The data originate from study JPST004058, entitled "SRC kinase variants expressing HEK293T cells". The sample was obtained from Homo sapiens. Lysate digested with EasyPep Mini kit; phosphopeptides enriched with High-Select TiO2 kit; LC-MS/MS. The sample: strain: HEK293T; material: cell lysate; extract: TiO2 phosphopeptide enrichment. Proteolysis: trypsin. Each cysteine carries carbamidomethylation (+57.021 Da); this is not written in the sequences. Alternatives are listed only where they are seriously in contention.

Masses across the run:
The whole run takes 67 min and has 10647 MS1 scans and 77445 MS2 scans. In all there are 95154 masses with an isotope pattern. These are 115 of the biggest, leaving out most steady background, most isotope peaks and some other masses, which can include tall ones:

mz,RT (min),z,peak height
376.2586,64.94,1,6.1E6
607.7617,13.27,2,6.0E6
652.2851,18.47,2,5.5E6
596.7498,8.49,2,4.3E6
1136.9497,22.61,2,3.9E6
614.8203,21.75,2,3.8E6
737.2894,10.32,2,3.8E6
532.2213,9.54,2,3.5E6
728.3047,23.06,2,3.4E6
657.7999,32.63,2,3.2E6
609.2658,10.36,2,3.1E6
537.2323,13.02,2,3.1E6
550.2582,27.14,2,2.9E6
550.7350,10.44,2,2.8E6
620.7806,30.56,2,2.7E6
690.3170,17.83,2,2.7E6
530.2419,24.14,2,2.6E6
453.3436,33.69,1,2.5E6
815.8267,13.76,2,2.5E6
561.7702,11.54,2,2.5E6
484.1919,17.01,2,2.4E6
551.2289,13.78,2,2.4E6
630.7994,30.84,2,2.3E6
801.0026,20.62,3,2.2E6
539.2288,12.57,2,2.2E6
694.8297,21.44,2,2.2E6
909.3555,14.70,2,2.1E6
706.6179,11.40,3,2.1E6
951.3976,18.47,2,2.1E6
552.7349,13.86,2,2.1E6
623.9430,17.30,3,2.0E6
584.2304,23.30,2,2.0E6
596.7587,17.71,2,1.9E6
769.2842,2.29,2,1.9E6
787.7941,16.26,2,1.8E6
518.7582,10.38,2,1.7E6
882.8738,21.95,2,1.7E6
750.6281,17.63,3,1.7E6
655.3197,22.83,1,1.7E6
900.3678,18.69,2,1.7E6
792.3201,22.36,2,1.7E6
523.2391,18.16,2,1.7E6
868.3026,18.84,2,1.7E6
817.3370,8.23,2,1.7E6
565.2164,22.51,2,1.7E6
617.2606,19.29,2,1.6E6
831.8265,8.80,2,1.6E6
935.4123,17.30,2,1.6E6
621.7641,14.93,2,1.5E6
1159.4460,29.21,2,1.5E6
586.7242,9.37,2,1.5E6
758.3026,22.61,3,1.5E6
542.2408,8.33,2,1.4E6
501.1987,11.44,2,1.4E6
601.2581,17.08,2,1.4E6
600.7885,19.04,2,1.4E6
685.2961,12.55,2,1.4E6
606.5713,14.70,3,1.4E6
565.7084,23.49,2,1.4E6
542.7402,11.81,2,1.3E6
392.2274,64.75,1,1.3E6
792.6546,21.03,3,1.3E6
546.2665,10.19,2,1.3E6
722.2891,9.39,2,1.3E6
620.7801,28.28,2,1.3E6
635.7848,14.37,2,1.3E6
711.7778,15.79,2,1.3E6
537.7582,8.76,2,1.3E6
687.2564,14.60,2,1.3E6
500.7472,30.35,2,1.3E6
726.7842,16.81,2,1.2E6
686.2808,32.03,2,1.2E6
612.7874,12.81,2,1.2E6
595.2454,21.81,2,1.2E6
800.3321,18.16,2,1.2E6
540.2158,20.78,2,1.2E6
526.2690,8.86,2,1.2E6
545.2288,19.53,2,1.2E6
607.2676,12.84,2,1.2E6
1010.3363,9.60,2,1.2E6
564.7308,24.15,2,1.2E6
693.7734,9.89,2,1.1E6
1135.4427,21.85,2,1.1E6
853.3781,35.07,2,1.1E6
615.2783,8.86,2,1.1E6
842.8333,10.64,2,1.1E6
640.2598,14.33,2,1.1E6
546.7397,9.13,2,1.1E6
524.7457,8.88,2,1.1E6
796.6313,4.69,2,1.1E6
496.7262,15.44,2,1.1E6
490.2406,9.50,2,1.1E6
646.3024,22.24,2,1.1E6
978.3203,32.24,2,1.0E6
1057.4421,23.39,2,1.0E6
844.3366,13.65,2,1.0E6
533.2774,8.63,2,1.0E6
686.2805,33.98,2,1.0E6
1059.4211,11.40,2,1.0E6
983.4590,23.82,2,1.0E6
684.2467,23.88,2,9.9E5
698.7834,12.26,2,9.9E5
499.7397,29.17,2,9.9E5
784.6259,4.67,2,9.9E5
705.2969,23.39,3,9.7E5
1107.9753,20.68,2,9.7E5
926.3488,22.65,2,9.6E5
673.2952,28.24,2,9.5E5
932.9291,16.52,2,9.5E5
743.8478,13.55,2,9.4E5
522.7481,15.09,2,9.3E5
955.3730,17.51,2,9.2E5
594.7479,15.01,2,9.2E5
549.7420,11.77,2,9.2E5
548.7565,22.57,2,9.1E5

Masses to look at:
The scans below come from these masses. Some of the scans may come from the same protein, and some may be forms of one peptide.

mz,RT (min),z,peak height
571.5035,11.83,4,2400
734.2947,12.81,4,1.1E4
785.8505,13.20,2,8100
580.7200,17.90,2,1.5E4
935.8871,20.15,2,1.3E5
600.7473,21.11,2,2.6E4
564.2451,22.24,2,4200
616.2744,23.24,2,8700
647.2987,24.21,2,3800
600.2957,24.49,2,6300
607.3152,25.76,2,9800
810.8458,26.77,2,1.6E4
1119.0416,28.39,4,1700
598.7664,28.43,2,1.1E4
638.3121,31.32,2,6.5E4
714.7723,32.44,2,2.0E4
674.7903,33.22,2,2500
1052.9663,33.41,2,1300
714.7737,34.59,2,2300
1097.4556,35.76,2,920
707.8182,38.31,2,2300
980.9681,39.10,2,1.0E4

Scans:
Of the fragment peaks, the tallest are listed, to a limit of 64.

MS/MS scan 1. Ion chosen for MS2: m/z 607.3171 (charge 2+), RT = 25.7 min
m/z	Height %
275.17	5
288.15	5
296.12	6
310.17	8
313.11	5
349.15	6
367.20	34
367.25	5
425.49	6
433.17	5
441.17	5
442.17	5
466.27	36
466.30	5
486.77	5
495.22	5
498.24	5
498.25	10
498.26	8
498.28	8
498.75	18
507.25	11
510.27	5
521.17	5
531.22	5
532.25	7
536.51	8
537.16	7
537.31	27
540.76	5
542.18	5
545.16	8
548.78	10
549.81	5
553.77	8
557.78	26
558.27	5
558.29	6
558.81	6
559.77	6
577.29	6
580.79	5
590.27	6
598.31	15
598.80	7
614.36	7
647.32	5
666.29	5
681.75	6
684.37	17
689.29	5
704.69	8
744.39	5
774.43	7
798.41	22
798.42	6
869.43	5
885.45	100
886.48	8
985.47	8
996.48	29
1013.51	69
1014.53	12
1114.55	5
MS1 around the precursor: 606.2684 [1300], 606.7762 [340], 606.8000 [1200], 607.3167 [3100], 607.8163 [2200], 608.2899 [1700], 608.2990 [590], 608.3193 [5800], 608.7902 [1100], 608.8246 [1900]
Peptide candidates: {"VTQSNFAVGYK": 0.99}
From: Non-selective voltage-gated ion channel VDAC1 (VDAC1, P21796)
Peak annotations: 310.17: y2 | 367.20: y3 | 466.27: y4 | 498.25: y9-H2O++ | 507.25: y9++ | 537.31: y5 | 548.78: y10-H2O++ | 557.78: y10++ | 598.31: prec-H2O++ | 598.80: prec-NH3++ | 684.37: y6 | 798.41: y7 | 885.45: y8 | 996.48: y9-NH3 | 1013.51: y9 | 1114.55: y10

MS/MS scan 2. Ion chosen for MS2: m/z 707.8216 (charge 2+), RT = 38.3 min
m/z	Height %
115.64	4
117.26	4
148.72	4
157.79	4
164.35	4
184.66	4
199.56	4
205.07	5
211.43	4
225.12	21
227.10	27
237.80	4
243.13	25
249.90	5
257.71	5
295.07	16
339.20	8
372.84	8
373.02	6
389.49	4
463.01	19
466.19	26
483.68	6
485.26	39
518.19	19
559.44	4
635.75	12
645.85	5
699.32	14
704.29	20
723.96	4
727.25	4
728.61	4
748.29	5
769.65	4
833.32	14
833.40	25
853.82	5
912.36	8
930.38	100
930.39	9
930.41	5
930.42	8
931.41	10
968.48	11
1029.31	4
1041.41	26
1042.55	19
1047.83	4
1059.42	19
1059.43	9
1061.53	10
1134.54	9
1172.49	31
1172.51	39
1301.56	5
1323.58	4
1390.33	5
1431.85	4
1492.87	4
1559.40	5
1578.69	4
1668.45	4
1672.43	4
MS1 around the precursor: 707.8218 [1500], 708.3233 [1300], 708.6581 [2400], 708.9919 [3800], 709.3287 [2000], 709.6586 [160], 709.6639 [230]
Peptide candidates: {"LEIEPEWAY[+79.9663]GK": 0.99}
From: Peptidyl-prolyl cis-trans isomerase FKBP3 (FKBP3, Q00688)
Peak annotations: 225.12: b2-H2O | 243.13: b2 | 485.26: b4 | 518.19: y4 | 699.32: prec-NH3++ | 704.29: y5 | 727.25: PEWAY[+79.9663] internal | 833.32: y6 | 912.36: y7-H2O | 930.38: y7 | 968.48: b8 | 1041.41: y8-H2O | 1059.42: y8 | 1172.51: y9 | 1301.56: y10

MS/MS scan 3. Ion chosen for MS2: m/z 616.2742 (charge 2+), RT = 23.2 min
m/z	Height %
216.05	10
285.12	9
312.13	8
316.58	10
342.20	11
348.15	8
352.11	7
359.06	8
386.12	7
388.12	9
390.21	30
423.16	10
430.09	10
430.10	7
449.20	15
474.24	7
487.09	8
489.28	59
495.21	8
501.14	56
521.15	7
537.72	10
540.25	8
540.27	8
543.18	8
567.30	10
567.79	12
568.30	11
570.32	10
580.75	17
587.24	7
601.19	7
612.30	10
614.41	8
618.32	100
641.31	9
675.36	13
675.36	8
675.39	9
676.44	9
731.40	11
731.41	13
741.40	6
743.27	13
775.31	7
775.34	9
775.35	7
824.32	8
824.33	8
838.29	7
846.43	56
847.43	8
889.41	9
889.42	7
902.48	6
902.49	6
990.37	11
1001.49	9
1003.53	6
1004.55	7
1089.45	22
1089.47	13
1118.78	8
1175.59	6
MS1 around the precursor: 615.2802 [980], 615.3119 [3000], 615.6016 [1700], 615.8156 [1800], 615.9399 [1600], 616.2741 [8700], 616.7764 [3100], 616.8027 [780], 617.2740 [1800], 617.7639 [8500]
Peptide candidates: {"AAY[+79.9663]DIEVNTR": 0.99}
From: Flotillin-1 (FLOT1, O75955)
Peak annotations: 342.20: IEV internal | 359.06: Y[+79.9663]D internal | 386.12: b3 | 390.21: y3 | 430.10: AY[+79.9663]D internal | 489.28: y4 | 501.14: b4 | 580.75: y9++ | 601.19: Y[+79.9663]DIE internal | 618.32: y5 | 731.41: y6 | 743.27: b6 | 824.32: b7-H2O | 846.43: y7 | 1089.45: y8

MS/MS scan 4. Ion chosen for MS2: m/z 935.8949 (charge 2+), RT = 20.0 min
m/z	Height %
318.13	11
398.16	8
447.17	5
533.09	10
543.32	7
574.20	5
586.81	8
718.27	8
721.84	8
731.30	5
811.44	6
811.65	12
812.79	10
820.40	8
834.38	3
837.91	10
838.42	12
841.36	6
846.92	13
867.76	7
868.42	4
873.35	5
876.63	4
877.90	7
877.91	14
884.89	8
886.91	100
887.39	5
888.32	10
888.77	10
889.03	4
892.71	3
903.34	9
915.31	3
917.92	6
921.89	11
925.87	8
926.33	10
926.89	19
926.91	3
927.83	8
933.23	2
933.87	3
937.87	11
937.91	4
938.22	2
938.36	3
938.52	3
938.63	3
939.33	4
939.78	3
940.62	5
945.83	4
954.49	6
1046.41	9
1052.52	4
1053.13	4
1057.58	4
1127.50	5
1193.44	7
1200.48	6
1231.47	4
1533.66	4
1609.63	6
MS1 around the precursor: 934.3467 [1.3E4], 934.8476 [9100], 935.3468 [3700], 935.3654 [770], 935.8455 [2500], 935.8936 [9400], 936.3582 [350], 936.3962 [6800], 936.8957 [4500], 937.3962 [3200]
Peptide candidates: {"RY[+79.9663]SSSGTPSSAS[+79.9663]PALSR": 0.15, "RYSS[+79.9663]SGTPSSAS[+79.9663]PALSR": 0.10, "RY[+79.9663]SSSGTPS[+79.9663]SASPALSR": 0.10, "RYS[+79.9663]SSGTPSSAS[+79.9663]PALSR": 0.10}
The doubt is over which residue is modified.
From: Nuclear factor of activated T-cells, cytoplasmic 4 (NFATC4, Q14934), if the peptide is right
Peak annotations, taking the likeliest candidate: 543.32: y5 | 574.20: b4 | 718.27: b6 | 886.91: prec-H3PO4++ | 926.89: prec-H2O++ | 954.49: y10-H3PO4 | 1609.63: b15

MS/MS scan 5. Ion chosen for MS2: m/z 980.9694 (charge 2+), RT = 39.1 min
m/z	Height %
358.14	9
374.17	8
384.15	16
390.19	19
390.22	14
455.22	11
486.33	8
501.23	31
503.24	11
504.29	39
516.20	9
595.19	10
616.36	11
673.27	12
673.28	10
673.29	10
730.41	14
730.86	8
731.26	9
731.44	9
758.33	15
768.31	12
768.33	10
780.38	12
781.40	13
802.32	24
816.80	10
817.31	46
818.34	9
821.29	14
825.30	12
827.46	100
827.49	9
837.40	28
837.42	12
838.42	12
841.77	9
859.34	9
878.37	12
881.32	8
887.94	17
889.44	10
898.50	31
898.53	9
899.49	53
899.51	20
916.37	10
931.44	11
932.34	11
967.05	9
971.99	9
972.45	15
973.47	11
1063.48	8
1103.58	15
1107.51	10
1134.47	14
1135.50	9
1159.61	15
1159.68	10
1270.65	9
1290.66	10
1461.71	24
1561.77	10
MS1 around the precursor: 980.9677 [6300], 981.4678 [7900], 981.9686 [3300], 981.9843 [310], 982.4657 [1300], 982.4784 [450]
Peptide candidates: {"DATNVGDEGGFAPNILENK": 0.99}
From: Alpha-enolase (ENO1, P06733)
Peak annotations: 384.15: b4-H2O | 390.19: y3 | 501.23: b5 | 616.36: y5 | 673.28: b7 | 730.41: y6 | 730.86: y14++ | 780.38: y15++ | 802.32: b8 | 827.46: y7 | 837.40: y16++ | 859.34: b9 | 887.94: y17++ | 898.50: y8 | 916.37: b10 | 972.45: prec-NH3++ | 1134.47: b12 | 1159.61: y11 | 1270.65: y12-H2O

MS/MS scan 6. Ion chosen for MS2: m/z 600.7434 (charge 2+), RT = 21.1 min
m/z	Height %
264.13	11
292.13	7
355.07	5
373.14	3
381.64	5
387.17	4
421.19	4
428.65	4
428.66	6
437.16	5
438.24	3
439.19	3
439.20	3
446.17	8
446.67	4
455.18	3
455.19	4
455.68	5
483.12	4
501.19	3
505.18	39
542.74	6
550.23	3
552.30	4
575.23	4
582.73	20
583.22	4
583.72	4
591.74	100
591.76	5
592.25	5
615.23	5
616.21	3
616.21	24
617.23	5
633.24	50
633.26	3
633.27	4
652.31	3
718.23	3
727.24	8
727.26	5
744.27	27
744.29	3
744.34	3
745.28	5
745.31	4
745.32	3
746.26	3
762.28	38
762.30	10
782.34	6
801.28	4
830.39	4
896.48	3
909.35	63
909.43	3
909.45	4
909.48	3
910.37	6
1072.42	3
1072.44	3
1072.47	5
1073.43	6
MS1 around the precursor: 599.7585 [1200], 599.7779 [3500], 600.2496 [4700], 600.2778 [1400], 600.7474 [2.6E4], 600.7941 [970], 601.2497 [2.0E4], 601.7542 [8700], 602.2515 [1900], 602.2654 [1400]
Peptide candidates: {"QYFEQY[+79.9663]SR": 0.99}
From: Tight junction protein 1 (TJP1, Q07157)
Peak annotations: 264.13: a2 | 292.13: b2 | 381.64: y5++ | 421.19: b3-H2O | 439.20: b3 | 446.17: y6-H2O++ | 446.67: y6-NH3++ | 455.18: y6++ | 505.18: y3 | 550.23: b4-H2O | 591.74: prec-H2O++ | 615.23: y4-H2O | 616.21: y4-NH3 | 633.24: y4 | 744.27: y5-H2O | 762.28: y5 | 909.35: y6 | 1072.42: y7

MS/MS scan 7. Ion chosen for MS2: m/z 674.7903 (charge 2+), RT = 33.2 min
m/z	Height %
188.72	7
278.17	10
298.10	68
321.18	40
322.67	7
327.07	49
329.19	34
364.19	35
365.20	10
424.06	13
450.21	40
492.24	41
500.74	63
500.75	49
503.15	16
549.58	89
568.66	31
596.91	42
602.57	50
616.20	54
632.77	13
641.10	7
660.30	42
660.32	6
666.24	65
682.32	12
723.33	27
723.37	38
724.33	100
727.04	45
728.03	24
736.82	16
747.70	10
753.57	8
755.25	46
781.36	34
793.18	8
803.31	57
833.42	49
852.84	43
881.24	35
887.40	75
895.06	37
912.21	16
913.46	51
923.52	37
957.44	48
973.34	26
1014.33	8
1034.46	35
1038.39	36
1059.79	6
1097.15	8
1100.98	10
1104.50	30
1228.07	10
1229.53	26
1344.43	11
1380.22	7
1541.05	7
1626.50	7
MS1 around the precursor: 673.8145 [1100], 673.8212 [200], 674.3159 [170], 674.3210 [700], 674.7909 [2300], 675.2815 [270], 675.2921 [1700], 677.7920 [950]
Peptide candidates: {"EDAFYSWESSK": 0.90}
From: Eukaryotic translation initiation factor 4 gamma 1 (EIF4G1, Q04637)
Peak annotations: 321.18: y3 | 450.21: y4 | 723.33: y6 | 1104.50: y9

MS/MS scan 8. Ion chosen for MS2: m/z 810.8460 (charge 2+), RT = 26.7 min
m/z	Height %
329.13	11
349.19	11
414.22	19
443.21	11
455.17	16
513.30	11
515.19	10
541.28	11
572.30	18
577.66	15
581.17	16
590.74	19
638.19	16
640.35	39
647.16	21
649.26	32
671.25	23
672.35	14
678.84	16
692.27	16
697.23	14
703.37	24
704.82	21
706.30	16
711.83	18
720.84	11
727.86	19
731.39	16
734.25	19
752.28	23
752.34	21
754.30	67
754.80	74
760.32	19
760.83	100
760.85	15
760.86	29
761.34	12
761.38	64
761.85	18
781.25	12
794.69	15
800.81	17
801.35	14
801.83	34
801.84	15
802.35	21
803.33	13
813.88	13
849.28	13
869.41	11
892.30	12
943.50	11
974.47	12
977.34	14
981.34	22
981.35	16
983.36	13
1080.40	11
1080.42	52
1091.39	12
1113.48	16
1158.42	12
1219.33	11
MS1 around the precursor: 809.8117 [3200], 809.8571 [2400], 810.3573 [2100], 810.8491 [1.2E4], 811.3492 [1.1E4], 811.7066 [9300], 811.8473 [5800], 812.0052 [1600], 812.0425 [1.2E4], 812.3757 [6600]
Peptide candidates: {"LPACVVDCGTGY[+79.9663]TK": 0.75, "LPACVVDCGT[+79.9663]GYTK": 0.05, "LPACVVDCGTGYT[+79.9663]K": 0.05}
The doubt is over which residue is modified.
From: Actin-related protein 3 (ACTR3, P61158)
Peak annotations, taking the likeliest candidate: 541.28: b5 | 640.35: b6 | 649.26: y5 | 754.30: y13++ | 754.80: y13++ isotope | 761.85: prec-H3PO4++ | 801.84: prec-H2O++ | 802.35: prec-H2O++ isotope | 849.28: y7-NH3 | 981.34: y8 | 1080.40: y9

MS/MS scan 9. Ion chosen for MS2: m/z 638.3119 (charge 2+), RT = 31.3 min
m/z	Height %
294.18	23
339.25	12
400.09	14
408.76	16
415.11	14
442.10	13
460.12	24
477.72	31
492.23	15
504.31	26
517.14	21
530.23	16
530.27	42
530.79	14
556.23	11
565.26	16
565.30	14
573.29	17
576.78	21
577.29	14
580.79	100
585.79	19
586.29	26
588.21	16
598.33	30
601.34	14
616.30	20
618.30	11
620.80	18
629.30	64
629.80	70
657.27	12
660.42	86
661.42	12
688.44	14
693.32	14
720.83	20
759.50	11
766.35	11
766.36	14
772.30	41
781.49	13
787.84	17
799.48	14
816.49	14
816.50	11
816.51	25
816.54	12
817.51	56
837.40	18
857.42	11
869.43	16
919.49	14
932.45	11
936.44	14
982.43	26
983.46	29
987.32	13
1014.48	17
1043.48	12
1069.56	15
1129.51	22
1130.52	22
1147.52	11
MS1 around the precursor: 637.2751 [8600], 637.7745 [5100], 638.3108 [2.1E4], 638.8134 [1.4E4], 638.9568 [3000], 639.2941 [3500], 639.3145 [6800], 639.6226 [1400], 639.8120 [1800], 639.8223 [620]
Peptide candidates: {"DTY[+79.9663]GVRPLFK": 0.99}
From: Asparagine synthetase [glutamine-hydrolyzing] (ASNS, P08243)
Peak annotations: 294.18: y2 | 408.76: y7++ | 442.10: b3-H2O | 460.12: b3 | 504.31: y4 | 517.14: b4 | 530.27: y8++ | 556.23: Y[+79.9663]GVR internal | 565.26: b9++ | 580.79: y9++ | 629.30: prec-H2O++ | 629.80: prec-NH3++ | 660.42: y5 | 759.50: y6 | 772.30: b6 | 799.48: y7-NH3 | 816.50: y7 | 982.43: b8 | 1129.51: b9

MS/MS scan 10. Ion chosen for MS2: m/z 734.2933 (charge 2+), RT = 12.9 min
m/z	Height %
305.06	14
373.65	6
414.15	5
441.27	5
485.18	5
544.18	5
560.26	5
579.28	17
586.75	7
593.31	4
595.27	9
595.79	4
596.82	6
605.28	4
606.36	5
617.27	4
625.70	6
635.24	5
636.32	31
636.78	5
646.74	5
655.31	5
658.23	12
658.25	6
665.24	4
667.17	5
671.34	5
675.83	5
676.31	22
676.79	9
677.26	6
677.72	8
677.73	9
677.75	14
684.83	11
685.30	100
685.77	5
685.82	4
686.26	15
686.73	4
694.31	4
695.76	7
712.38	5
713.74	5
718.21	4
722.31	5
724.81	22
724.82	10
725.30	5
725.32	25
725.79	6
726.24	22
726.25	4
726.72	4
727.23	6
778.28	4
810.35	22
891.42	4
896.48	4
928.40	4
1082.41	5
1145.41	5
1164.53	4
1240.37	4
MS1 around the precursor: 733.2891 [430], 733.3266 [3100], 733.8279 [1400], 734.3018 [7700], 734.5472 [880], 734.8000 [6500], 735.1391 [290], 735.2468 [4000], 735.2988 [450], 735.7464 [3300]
Peptide candidates: {"HS[+79.9663]PQQPSNGS[+79.9663]LR": 0.55, "HS[+79.9663]PQQPS[+79.9663]NGSLR": 0.35}
The doubt is over which residue is modified.
From: Tight junction protein 1 (TJP1, Q07157)
Peak annotations, taking the likeliest candidate: 305.06: b2 | 560.26: b5-H3PO4 | 658.23: b5 | 685.30: prec-H3PO4++ | 712.38: y7-H3PO4 | 725.30: prec-H2O++ | 725.79: prec-NH3++ | 810.35: y7 | 1082.41: b10-H3PO4

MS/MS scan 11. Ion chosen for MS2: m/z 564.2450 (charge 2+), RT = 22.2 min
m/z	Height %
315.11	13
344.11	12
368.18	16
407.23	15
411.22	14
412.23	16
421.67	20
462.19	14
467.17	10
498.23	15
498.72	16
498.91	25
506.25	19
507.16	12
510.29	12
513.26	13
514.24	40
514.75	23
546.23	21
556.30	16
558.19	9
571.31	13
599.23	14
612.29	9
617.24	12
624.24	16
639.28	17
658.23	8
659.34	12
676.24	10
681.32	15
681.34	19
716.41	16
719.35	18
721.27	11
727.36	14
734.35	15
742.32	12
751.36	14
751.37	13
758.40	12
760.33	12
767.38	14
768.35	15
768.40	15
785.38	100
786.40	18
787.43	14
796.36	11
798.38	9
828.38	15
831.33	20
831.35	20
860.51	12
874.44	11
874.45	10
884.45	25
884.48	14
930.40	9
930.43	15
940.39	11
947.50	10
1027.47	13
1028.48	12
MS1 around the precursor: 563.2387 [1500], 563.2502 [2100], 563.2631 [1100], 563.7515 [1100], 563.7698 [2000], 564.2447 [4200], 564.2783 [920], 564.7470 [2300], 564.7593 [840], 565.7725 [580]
Peptide candidates: {"Y[+79.9663]VSQYYPK": 0.98}
From: Heterochromatin protein 1-binding protein 3 (HP1BP3, Q5SSJ5)
Peak annotations: 315.11: a2 | 407.23: y3 | 558.19: b4 | 681.32: y5-NH3 | 721.27: b5 | 767.38: y6-H2O | 768.35: y6-NH3 | 785.38: y6 | 884.45: y7

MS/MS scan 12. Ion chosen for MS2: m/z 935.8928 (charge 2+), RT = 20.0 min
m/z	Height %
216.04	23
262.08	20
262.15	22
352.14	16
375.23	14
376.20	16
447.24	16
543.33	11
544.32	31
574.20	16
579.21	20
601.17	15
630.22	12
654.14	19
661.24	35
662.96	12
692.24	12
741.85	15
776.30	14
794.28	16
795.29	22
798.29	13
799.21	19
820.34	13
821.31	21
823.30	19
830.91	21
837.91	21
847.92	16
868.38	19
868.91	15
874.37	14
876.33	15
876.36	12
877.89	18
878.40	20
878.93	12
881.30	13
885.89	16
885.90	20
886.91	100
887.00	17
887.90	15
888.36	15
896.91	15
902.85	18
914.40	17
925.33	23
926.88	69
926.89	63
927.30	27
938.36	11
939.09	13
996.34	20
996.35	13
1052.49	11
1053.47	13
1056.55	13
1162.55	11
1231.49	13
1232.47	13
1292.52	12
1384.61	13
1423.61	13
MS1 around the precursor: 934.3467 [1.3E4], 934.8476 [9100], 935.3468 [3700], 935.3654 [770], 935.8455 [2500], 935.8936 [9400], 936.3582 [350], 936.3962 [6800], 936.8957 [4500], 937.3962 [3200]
Peptide candidates: {"RY[+79.9663]SSSGTPSSAS[+79.9663]PALSR": 0.30, "RY[+79.9663]SSSGTPSS[+79.9663]ASPALSR": 0.15, "RY[+79.9663]SSSGTPS[+79.9663]SASPALSR": 0.15, "RYS[+79.9663]SSGTPSSAS[+79.9663]PALSR": 0.05}
The doubt is over which residue is modified.
From: Nuclear factor of activated T-cells, cytoplasmic 4 (NFATC4, Q14934), if the peptide is right
Peak annotations, taking the likeliest candidate: 262.15: y2 | 375.23: y3 | 543.33: y5 | 574.20: b4 | 661.24: b5 | 868.38: y8 | 886.91: prec-H3PO4++ | 926.88: prec-H2O++ | 1052.49: y10 | 1384.61: y14

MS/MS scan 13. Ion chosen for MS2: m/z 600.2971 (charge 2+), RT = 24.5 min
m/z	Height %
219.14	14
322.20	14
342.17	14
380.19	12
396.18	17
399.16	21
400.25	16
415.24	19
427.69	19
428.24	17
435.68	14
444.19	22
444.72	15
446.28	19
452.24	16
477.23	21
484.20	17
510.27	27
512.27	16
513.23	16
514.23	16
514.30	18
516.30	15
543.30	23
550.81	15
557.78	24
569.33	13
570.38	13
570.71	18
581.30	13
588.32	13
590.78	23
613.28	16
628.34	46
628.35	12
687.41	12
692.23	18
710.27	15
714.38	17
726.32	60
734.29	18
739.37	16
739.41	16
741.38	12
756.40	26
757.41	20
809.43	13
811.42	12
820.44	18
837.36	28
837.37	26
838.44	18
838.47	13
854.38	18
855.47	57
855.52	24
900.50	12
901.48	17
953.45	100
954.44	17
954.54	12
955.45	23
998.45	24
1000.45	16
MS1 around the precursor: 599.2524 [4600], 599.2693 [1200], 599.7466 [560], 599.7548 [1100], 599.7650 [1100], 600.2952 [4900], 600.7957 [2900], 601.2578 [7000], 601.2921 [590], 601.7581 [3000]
Peptide candidates: {"FVVQNVS[+79.9663]AQK": 0.99}
From: Heat shock protein 105 kDa (HSPH1, Q92598)
Peak annotations: 427.69: y7++ | 428.24: y8-H3PO4++ | 477.23: y8++ | 514.30: y5-H3PO4 | 588.32: b5 | 628.34: y6-H3PO4 | 726.32: y6 | 756.40: b7-H3PO4 | 837.36: b7-NH3 | 854.38: b7 | 855.47: y8-H3PO4 | 953.45: y8 | 954.54: y9-H3PO4

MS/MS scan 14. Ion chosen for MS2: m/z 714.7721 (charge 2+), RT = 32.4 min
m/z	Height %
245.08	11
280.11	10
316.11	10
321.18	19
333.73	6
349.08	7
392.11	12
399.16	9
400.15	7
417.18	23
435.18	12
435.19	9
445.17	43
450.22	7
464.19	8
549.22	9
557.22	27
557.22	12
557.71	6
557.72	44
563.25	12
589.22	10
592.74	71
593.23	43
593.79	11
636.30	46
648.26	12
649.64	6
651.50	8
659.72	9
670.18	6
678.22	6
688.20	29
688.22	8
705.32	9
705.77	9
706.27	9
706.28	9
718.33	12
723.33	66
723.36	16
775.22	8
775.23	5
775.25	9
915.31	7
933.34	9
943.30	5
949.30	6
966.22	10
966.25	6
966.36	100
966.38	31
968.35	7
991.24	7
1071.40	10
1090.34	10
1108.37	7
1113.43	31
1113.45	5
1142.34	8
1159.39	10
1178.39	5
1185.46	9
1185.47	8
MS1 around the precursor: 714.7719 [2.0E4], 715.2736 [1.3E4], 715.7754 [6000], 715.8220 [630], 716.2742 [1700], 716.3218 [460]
Relative to scan 7, this peptide measures about 79.96 Da heavier. Shared peaks include that scan's y3, y4 and y6.
Peptide candidates: {"EDAFY[+79.9663]SWESSK": 0.99}
From: Eukaryotic translation initiation factor 4 gamma 1 (EIF4G1, Q04637)
Peak annotations: 245.08: b2 | 316.11: b3 | 321.18: y3 | 445.17: b4-H2O | 450.22: y4 | 557.22: y8++ | 592.74: y9++ | 636.30: y5 | 688.20: b5-H2O | 705.32: y6-H2O | 705.77: prec-H2O++ | 706.27: prec-H2O++ isotope | 723.33: y6 | 775.23: b6-H2O | 966.36: y7 | 1108.37: b8 | 1113.43: y8

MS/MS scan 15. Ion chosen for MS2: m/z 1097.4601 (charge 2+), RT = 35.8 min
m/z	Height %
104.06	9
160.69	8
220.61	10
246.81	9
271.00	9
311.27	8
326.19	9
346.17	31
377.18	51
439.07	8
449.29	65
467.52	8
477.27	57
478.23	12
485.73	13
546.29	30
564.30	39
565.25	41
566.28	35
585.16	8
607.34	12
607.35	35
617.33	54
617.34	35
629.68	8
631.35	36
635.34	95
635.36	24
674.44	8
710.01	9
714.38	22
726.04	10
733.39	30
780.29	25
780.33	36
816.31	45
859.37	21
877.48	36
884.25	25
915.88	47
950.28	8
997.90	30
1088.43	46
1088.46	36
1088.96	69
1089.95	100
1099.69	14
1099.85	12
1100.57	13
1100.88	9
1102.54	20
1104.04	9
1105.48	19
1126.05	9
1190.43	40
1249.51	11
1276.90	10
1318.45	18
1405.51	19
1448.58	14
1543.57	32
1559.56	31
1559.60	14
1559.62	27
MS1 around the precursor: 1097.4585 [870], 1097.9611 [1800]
Peptide candidates: {"LSYLSAPGSEY[+79.9663]SMYSTDSR": 0.80, "LSYLSAPGSEYS[+79.9663]MYSTDSR": 0.15}
The doubt is over which residue is modified.
From: Tight junction protein 1 (TJP1, Q07157)
Peak annotations, taking the likeliest candidate: 346.17: b3-H2O | 377.18: y3 | 477.27: b4 | 478.23: y4 | 546.29: b5-H2O | 564.30: b5 | 565.25: y5 | 607.35: a6 | 617.33: b6-H2O | 635.34: b6 | 714.38: b7-H2O | 780.29: y13++ | 859.37: y7 | 915.88: y16++ | 1088.46: prec-H2O++ | 1088.96: prec-NH3++ | 1318.45: y10 | 1405.51: y11 | 1448.58: b13-H2O | 1559.56: y13

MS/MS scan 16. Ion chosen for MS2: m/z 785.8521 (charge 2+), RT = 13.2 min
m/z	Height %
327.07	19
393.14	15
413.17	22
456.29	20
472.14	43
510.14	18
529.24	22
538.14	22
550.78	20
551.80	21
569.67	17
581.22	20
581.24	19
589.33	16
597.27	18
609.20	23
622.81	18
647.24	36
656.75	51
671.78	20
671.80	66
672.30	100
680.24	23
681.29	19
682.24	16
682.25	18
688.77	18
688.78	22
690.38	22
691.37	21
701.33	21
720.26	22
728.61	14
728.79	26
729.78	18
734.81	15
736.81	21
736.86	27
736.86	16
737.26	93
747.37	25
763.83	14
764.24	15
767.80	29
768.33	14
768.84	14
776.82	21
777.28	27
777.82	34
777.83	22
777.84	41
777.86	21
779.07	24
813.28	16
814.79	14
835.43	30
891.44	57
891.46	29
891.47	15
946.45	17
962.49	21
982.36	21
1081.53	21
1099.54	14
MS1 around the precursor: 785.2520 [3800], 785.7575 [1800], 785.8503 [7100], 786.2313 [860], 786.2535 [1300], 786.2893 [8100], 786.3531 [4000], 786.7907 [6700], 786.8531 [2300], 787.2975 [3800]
Peptide candidates: {"VEY[+79.9663]HAGGSTQNSIK": 0.99}
From: Adenosine kinase (ADK, P55263)
Peak annotations: 472.14: b3 | 510.14: EY[+79.9663]H internal | 589.33: y5 | 609.20: b4 | 647.24: b12-H2O++ | 671.80: y12++ | 672.30: y12++ isotope | 680.24: b5 | 690.38: y6 | 736.86: prec-H3PO4++ | 737.26: b6 | 891.46: y9 | 962.49: y10 | 982.36: b9 | 1081.53: y11-H2O | 1099.54: y11

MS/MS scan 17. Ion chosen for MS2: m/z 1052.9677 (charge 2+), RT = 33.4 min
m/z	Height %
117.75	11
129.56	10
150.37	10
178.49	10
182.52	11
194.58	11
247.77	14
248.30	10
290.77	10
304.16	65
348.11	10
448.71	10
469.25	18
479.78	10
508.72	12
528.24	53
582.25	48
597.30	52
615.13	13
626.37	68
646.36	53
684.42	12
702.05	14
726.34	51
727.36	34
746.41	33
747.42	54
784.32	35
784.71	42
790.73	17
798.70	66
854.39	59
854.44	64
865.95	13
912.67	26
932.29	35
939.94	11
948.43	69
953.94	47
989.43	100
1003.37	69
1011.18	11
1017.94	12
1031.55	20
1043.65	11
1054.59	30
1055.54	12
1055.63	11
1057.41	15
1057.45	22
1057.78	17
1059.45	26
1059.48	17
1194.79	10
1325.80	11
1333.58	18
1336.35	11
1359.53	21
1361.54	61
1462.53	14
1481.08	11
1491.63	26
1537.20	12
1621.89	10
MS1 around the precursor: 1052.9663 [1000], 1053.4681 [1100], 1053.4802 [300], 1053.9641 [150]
Peptide candidates: {"APQATQEQDFY[+79.9663]TVELER": 0.90}
From: Membrane-associated guanylate kinase, WW and PDZ domain-containing protein 1 (MAGI1, Q96QZ7)
Peak annotations: 304.16: y2 | 469.25: b5 | 597.30: b6 | 726.34: b7 | 746.41: y6 | 854.39: b8 | 989.43: y7 | 1359.53: b11

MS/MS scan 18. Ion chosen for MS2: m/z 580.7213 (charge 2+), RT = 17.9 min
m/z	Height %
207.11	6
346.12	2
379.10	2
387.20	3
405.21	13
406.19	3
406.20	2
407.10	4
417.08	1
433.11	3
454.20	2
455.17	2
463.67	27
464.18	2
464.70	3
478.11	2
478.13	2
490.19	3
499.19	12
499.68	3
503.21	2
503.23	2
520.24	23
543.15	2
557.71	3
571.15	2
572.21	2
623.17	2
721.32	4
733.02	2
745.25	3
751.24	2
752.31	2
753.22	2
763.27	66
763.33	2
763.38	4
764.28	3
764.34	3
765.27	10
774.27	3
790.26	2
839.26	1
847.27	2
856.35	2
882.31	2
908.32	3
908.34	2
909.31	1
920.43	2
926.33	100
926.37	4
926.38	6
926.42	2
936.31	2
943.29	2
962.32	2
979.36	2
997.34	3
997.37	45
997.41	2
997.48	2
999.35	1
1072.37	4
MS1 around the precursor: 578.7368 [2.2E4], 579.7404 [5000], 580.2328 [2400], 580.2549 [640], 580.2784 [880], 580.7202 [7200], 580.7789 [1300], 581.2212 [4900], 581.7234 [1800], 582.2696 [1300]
Peptide candidates: {"YAYY[+79.9663]DTER": 0.99}
From: Eukaryotic translation initiation factor 3 subunit F (EIF3F, O00303)
Peak annotations: 387.20: y3-H2O | 405.21: y3 | 407.10: YY[+79.9663] internal | 463.67: y6++ | 478.13: AYY[+79.9663] internal | 490.19: y7-H2O++ | 499.19: y7++ | 503.21: y4-NH3 | 520.24: y4 | 572.21: prec-NH3++ | 623.17: YY[+79.9663]DT internal | 745.25: y5-H2O | 763.27: y5 | 839.26: b6-H2O | 908.32: y6-H2O | 909.31: y6-NH3 | 926.33: y6 | 979.36: y7-H2O | 997.37: y7

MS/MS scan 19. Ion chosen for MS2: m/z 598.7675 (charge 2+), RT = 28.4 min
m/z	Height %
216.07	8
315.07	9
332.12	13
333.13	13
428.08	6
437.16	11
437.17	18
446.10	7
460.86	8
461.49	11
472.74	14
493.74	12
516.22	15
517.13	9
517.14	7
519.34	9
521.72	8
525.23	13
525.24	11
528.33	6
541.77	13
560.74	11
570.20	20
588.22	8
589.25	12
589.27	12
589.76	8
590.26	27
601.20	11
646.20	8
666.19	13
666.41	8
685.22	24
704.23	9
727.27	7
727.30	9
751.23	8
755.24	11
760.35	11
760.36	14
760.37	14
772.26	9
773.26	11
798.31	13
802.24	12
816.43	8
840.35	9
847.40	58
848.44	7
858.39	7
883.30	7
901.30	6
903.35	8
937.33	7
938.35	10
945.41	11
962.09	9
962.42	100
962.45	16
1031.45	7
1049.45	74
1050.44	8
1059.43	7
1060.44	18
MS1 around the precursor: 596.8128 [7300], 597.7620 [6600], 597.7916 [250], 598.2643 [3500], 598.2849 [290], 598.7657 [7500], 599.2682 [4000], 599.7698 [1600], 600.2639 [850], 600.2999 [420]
Peptide candidates: {"FSDSY[+79.9663]ASVIK": 0.99}
From: CTP synthase 1 (CTPS1, P17812)
Peak annotations: 315.07: Y[+79.9663]A internal | 332.12: b3-H2O | 437.16: b4 | 516.22: y9-H2O++ | 517.14: DSY[+79.9663]A internal | 589.76: prec-H2O++ | 751.23: b6 | 760.36: y6 | 847.40: y7 | 937.33: b8 | 962.42: y8 | 1031.45: y9-H2O | 1049.45: y9

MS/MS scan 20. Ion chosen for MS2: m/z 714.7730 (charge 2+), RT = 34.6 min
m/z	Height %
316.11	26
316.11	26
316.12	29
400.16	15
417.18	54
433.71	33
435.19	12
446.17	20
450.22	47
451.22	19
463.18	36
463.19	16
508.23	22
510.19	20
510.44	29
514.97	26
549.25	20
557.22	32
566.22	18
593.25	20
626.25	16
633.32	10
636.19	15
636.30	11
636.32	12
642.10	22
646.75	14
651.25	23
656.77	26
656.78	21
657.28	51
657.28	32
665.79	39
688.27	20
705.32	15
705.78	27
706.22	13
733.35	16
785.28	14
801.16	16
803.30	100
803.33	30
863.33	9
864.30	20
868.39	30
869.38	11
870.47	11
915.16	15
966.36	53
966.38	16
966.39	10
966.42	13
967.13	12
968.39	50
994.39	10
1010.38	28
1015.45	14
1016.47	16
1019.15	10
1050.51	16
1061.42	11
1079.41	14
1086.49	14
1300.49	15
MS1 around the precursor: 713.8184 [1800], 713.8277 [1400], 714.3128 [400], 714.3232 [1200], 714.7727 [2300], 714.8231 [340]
Same precursor as scan 14, but 2 min later. A modification may sit on another residue here, which would move the fragments between the two sites. The peaks in common include scan 14's b3, y4, y5, y7 and y8++.
Peptide candidates: {"EDAFYS[+79.9663]WESSK": 0.98}
From: Eukaryotic translation initiation factor 4 gamma 1 (EIF4G1, Q04637)
Peak annotations: 316.11: b3 | 435.19: a4 | 450.22: y4 | 463.18: b4 | 508.23: y8-H3PO4++ | 557.22: y8++ | 626.25: b5 | 636.30: y5 | 665.79: prec-H3PO4++ | 705.32: y6-H3PO4 | 785.28: y6-H2O | 803.30: y6 | 868.39: y7-H3PO4 | 966.36: y7 | 1010.38: b8-H3PO4 | 1015.45: y8-H3PO4 | 1086.49: y9-H3PO4

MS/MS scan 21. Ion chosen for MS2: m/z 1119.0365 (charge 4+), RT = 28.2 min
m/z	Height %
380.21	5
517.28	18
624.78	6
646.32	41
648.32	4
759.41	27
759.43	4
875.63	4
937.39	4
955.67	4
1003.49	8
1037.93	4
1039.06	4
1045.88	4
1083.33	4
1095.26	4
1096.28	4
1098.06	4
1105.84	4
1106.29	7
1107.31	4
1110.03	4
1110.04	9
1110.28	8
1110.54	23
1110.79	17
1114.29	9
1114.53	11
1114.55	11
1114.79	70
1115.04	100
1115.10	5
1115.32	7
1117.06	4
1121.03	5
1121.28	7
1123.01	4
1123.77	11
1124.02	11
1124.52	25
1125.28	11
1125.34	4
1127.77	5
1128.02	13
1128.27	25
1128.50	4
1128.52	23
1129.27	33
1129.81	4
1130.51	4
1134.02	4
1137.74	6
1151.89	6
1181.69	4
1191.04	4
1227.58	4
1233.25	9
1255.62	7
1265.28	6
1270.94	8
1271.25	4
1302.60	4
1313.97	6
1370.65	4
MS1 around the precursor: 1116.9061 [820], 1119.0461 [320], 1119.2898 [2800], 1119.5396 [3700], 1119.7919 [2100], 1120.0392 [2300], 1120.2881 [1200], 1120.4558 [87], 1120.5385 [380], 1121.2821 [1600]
Peptide candidates: {"IPVHQNGLSMNQMLMGLSPNVLPGPKEGDLAGHDMGHES[+79.9663]KR with an M+1 precursor": 0.15, "YISPDQLADLYKSFIKDY[+79.9663]PVVSIEDPFDQDDWGAWQK with an M+1 precursor": 0.10, "YISPDQLADLY[+79.9663]KSFIKDYPVVSIEDPFDQDDWGAWQK with an M+1 precursor": 0.10}
Peak annotations, taking the likeliest candidate: 1114.29: prec-H2O++++ | 1114.53: prec-NH3++++ | 1114.55: prec-H2O++++ isotope | 1114.79: prec-NH3++++ isotope | 1115.04: prec-NH3++++ 2nd isotope | 1255.62: y24-H3PO4++ | 1302.60: b12-NH3

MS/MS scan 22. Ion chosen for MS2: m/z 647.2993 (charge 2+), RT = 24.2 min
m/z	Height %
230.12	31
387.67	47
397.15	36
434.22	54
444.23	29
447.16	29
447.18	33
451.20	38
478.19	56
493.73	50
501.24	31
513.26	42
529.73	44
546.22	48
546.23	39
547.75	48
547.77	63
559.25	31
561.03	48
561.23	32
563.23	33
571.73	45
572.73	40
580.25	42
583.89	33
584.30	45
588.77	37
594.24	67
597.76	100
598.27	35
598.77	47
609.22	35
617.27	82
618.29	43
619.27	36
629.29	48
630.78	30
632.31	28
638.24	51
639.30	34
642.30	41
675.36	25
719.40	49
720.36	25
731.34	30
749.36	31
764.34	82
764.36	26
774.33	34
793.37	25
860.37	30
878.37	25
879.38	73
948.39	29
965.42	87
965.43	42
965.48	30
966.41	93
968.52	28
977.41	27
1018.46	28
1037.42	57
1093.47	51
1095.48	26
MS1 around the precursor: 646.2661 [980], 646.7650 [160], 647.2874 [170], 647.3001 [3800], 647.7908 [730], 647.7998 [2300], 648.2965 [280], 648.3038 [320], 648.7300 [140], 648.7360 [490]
Compared with scan 1, the neutral mass is about 79.96 Da heavier. Shifted by that mass: scan 1's y3 to 447.16, y4 to 546.23, y5 to 617.27, y6 to 764.34, y7 to 878.37.
Peptide candidates: {"VTQSNFAVGY[+79.9663]K": 0.99}
From: Non-selective voltage-gated ion channel VDAC1 (VDAC1, P21796)
Peak annotations: 447.16: y3 | 546.23: y4 | 588.77: y10-H2O++ | 597.76: y10++ | 617.27: y5 | 731.34: b7-NH3 | 764.34: y6 | 878.37: y7 | 948.39: y8-NH3 | 965.42: y8 | 1093.47: y9

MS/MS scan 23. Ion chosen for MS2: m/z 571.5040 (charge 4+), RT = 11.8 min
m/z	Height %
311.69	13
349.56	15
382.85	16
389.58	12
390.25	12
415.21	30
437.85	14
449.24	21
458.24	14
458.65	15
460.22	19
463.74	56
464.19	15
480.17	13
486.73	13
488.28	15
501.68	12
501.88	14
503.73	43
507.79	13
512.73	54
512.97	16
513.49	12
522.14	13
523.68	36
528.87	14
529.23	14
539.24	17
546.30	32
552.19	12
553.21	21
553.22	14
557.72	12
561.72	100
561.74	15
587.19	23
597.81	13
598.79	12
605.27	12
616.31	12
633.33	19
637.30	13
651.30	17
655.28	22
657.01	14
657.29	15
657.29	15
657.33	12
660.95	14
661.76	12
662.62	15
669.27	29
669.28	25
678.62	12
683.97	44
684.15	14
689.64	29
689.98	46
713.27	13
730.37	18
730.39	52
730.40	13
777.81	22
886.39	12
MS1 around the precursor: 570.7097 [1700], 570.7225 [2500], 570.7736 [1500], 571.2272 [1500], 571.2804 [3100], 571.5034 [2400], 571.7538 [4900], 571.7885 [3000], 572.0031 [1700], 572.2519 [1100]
Peptide candidates: {"SEPSDHSRHS[+79.9663]PQQPSNGSLR": 0.40, "S[+79.9663]EPSDHSRHSPQQPSNGSLR": 0.30, "SEPS[+79.9663]DHSRHSPQQPSNGSLR": 0.10, "SEPSDHS[+79.9663]RHSPQQPSNGSLR": 0.10}
The doubt is over which residue is modified.
From: Tight junction protein 1 (TJP1, Q07157)
Peak annotations, taking the likeliest candidate: 546.30: y5 | 616.31: y6-NH3 | 633.33: y6 | 657.29: y17+++ | 689.64: y18+++ | 689.98: y18+++ isotope | 713.27: b12++ | 730.39: y7

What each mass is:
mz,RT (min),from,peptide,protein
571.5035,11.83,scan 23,SEPSDHSRHS[+79.9663]PQQPSNGSLR (site uncertain),TJP1
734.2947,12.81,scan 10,HS[+79.9663]PQQPSNGS[+79.9663]LR (site uncertain),TJP1
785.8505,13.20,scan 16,VEY[+79.9663]HAGGSTQNSIK,ADK
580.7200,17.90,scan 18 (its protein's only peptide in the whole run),YAYY[+79.9663]DTER,EIF3F (rests on one peptide)
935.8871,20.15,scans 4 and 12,RY[+79.9663]SSSGTPSSAS[+79.9663]PALSR (only a guess),"NFATC4, if the peptide is right"
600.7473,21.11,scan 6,QYFEQY[+79.9663]SR,TJP1
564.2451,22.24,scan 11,Y[+79.9663]VSQYYPK,HP1BP3
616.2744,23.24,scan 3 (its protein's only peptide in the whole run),AAY[+79.9663]DIEVNTR,FLOT1 (rests on one peptide)
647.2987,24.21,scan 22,VTQSNFAVGY[+79.9663]K,VDAC1
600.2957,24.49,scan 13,FVVQNVS[+79.9663]AQK,HSPH1
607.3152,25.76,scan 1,VTQSNFAVGYK,VDAC1
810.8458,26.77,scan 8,LPACVVDCGTGY[+79.9663]TK (site uncertain),ACTR3
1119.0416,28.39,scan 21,IPVHQNGLSMNQMLMGLSPNVLPGPKEGDLAGHDMGHES[+79.9663]KR with an M+1 precursor (only a guess),-
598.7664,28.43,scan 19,FSDSY[+79.9663]ASVIK,CTPS1
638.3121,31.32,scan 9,DTY[+79.9663]GVRPLFK,ASNS
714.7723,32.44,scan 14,EDAFY[+79.9663]SWESSK,EIF4G1
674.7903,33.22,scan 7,EDAFYSWESSK,EIF4G1
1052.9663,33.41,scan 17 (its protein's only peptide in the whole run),APQATQEQDFY[+79.9663]TVELER,MAGI1 (rests on one peptide)
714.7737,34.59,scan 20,EDAFYS[+79.9663]WESSK,EIF4G1
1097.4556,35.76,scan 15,LSYLSAPGSEY[+79.9663]SMYSTDSR (site uncertain),TJP1
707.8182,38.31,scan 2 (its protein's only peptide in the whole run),LEIEPEWAY[+79.9663]GK,FKBP3 (rests on one peptide)
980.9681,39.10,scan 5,DATNVGDEGGFAPNILENK,ENO1

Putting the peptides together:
- Scans 6, 10, 15 and 23: 4 peptides of Tight junction protein 1 (TJP1, Q07157). These scans cover residues 320-339, 820-838 and 1190-1197 of its 1748 residues.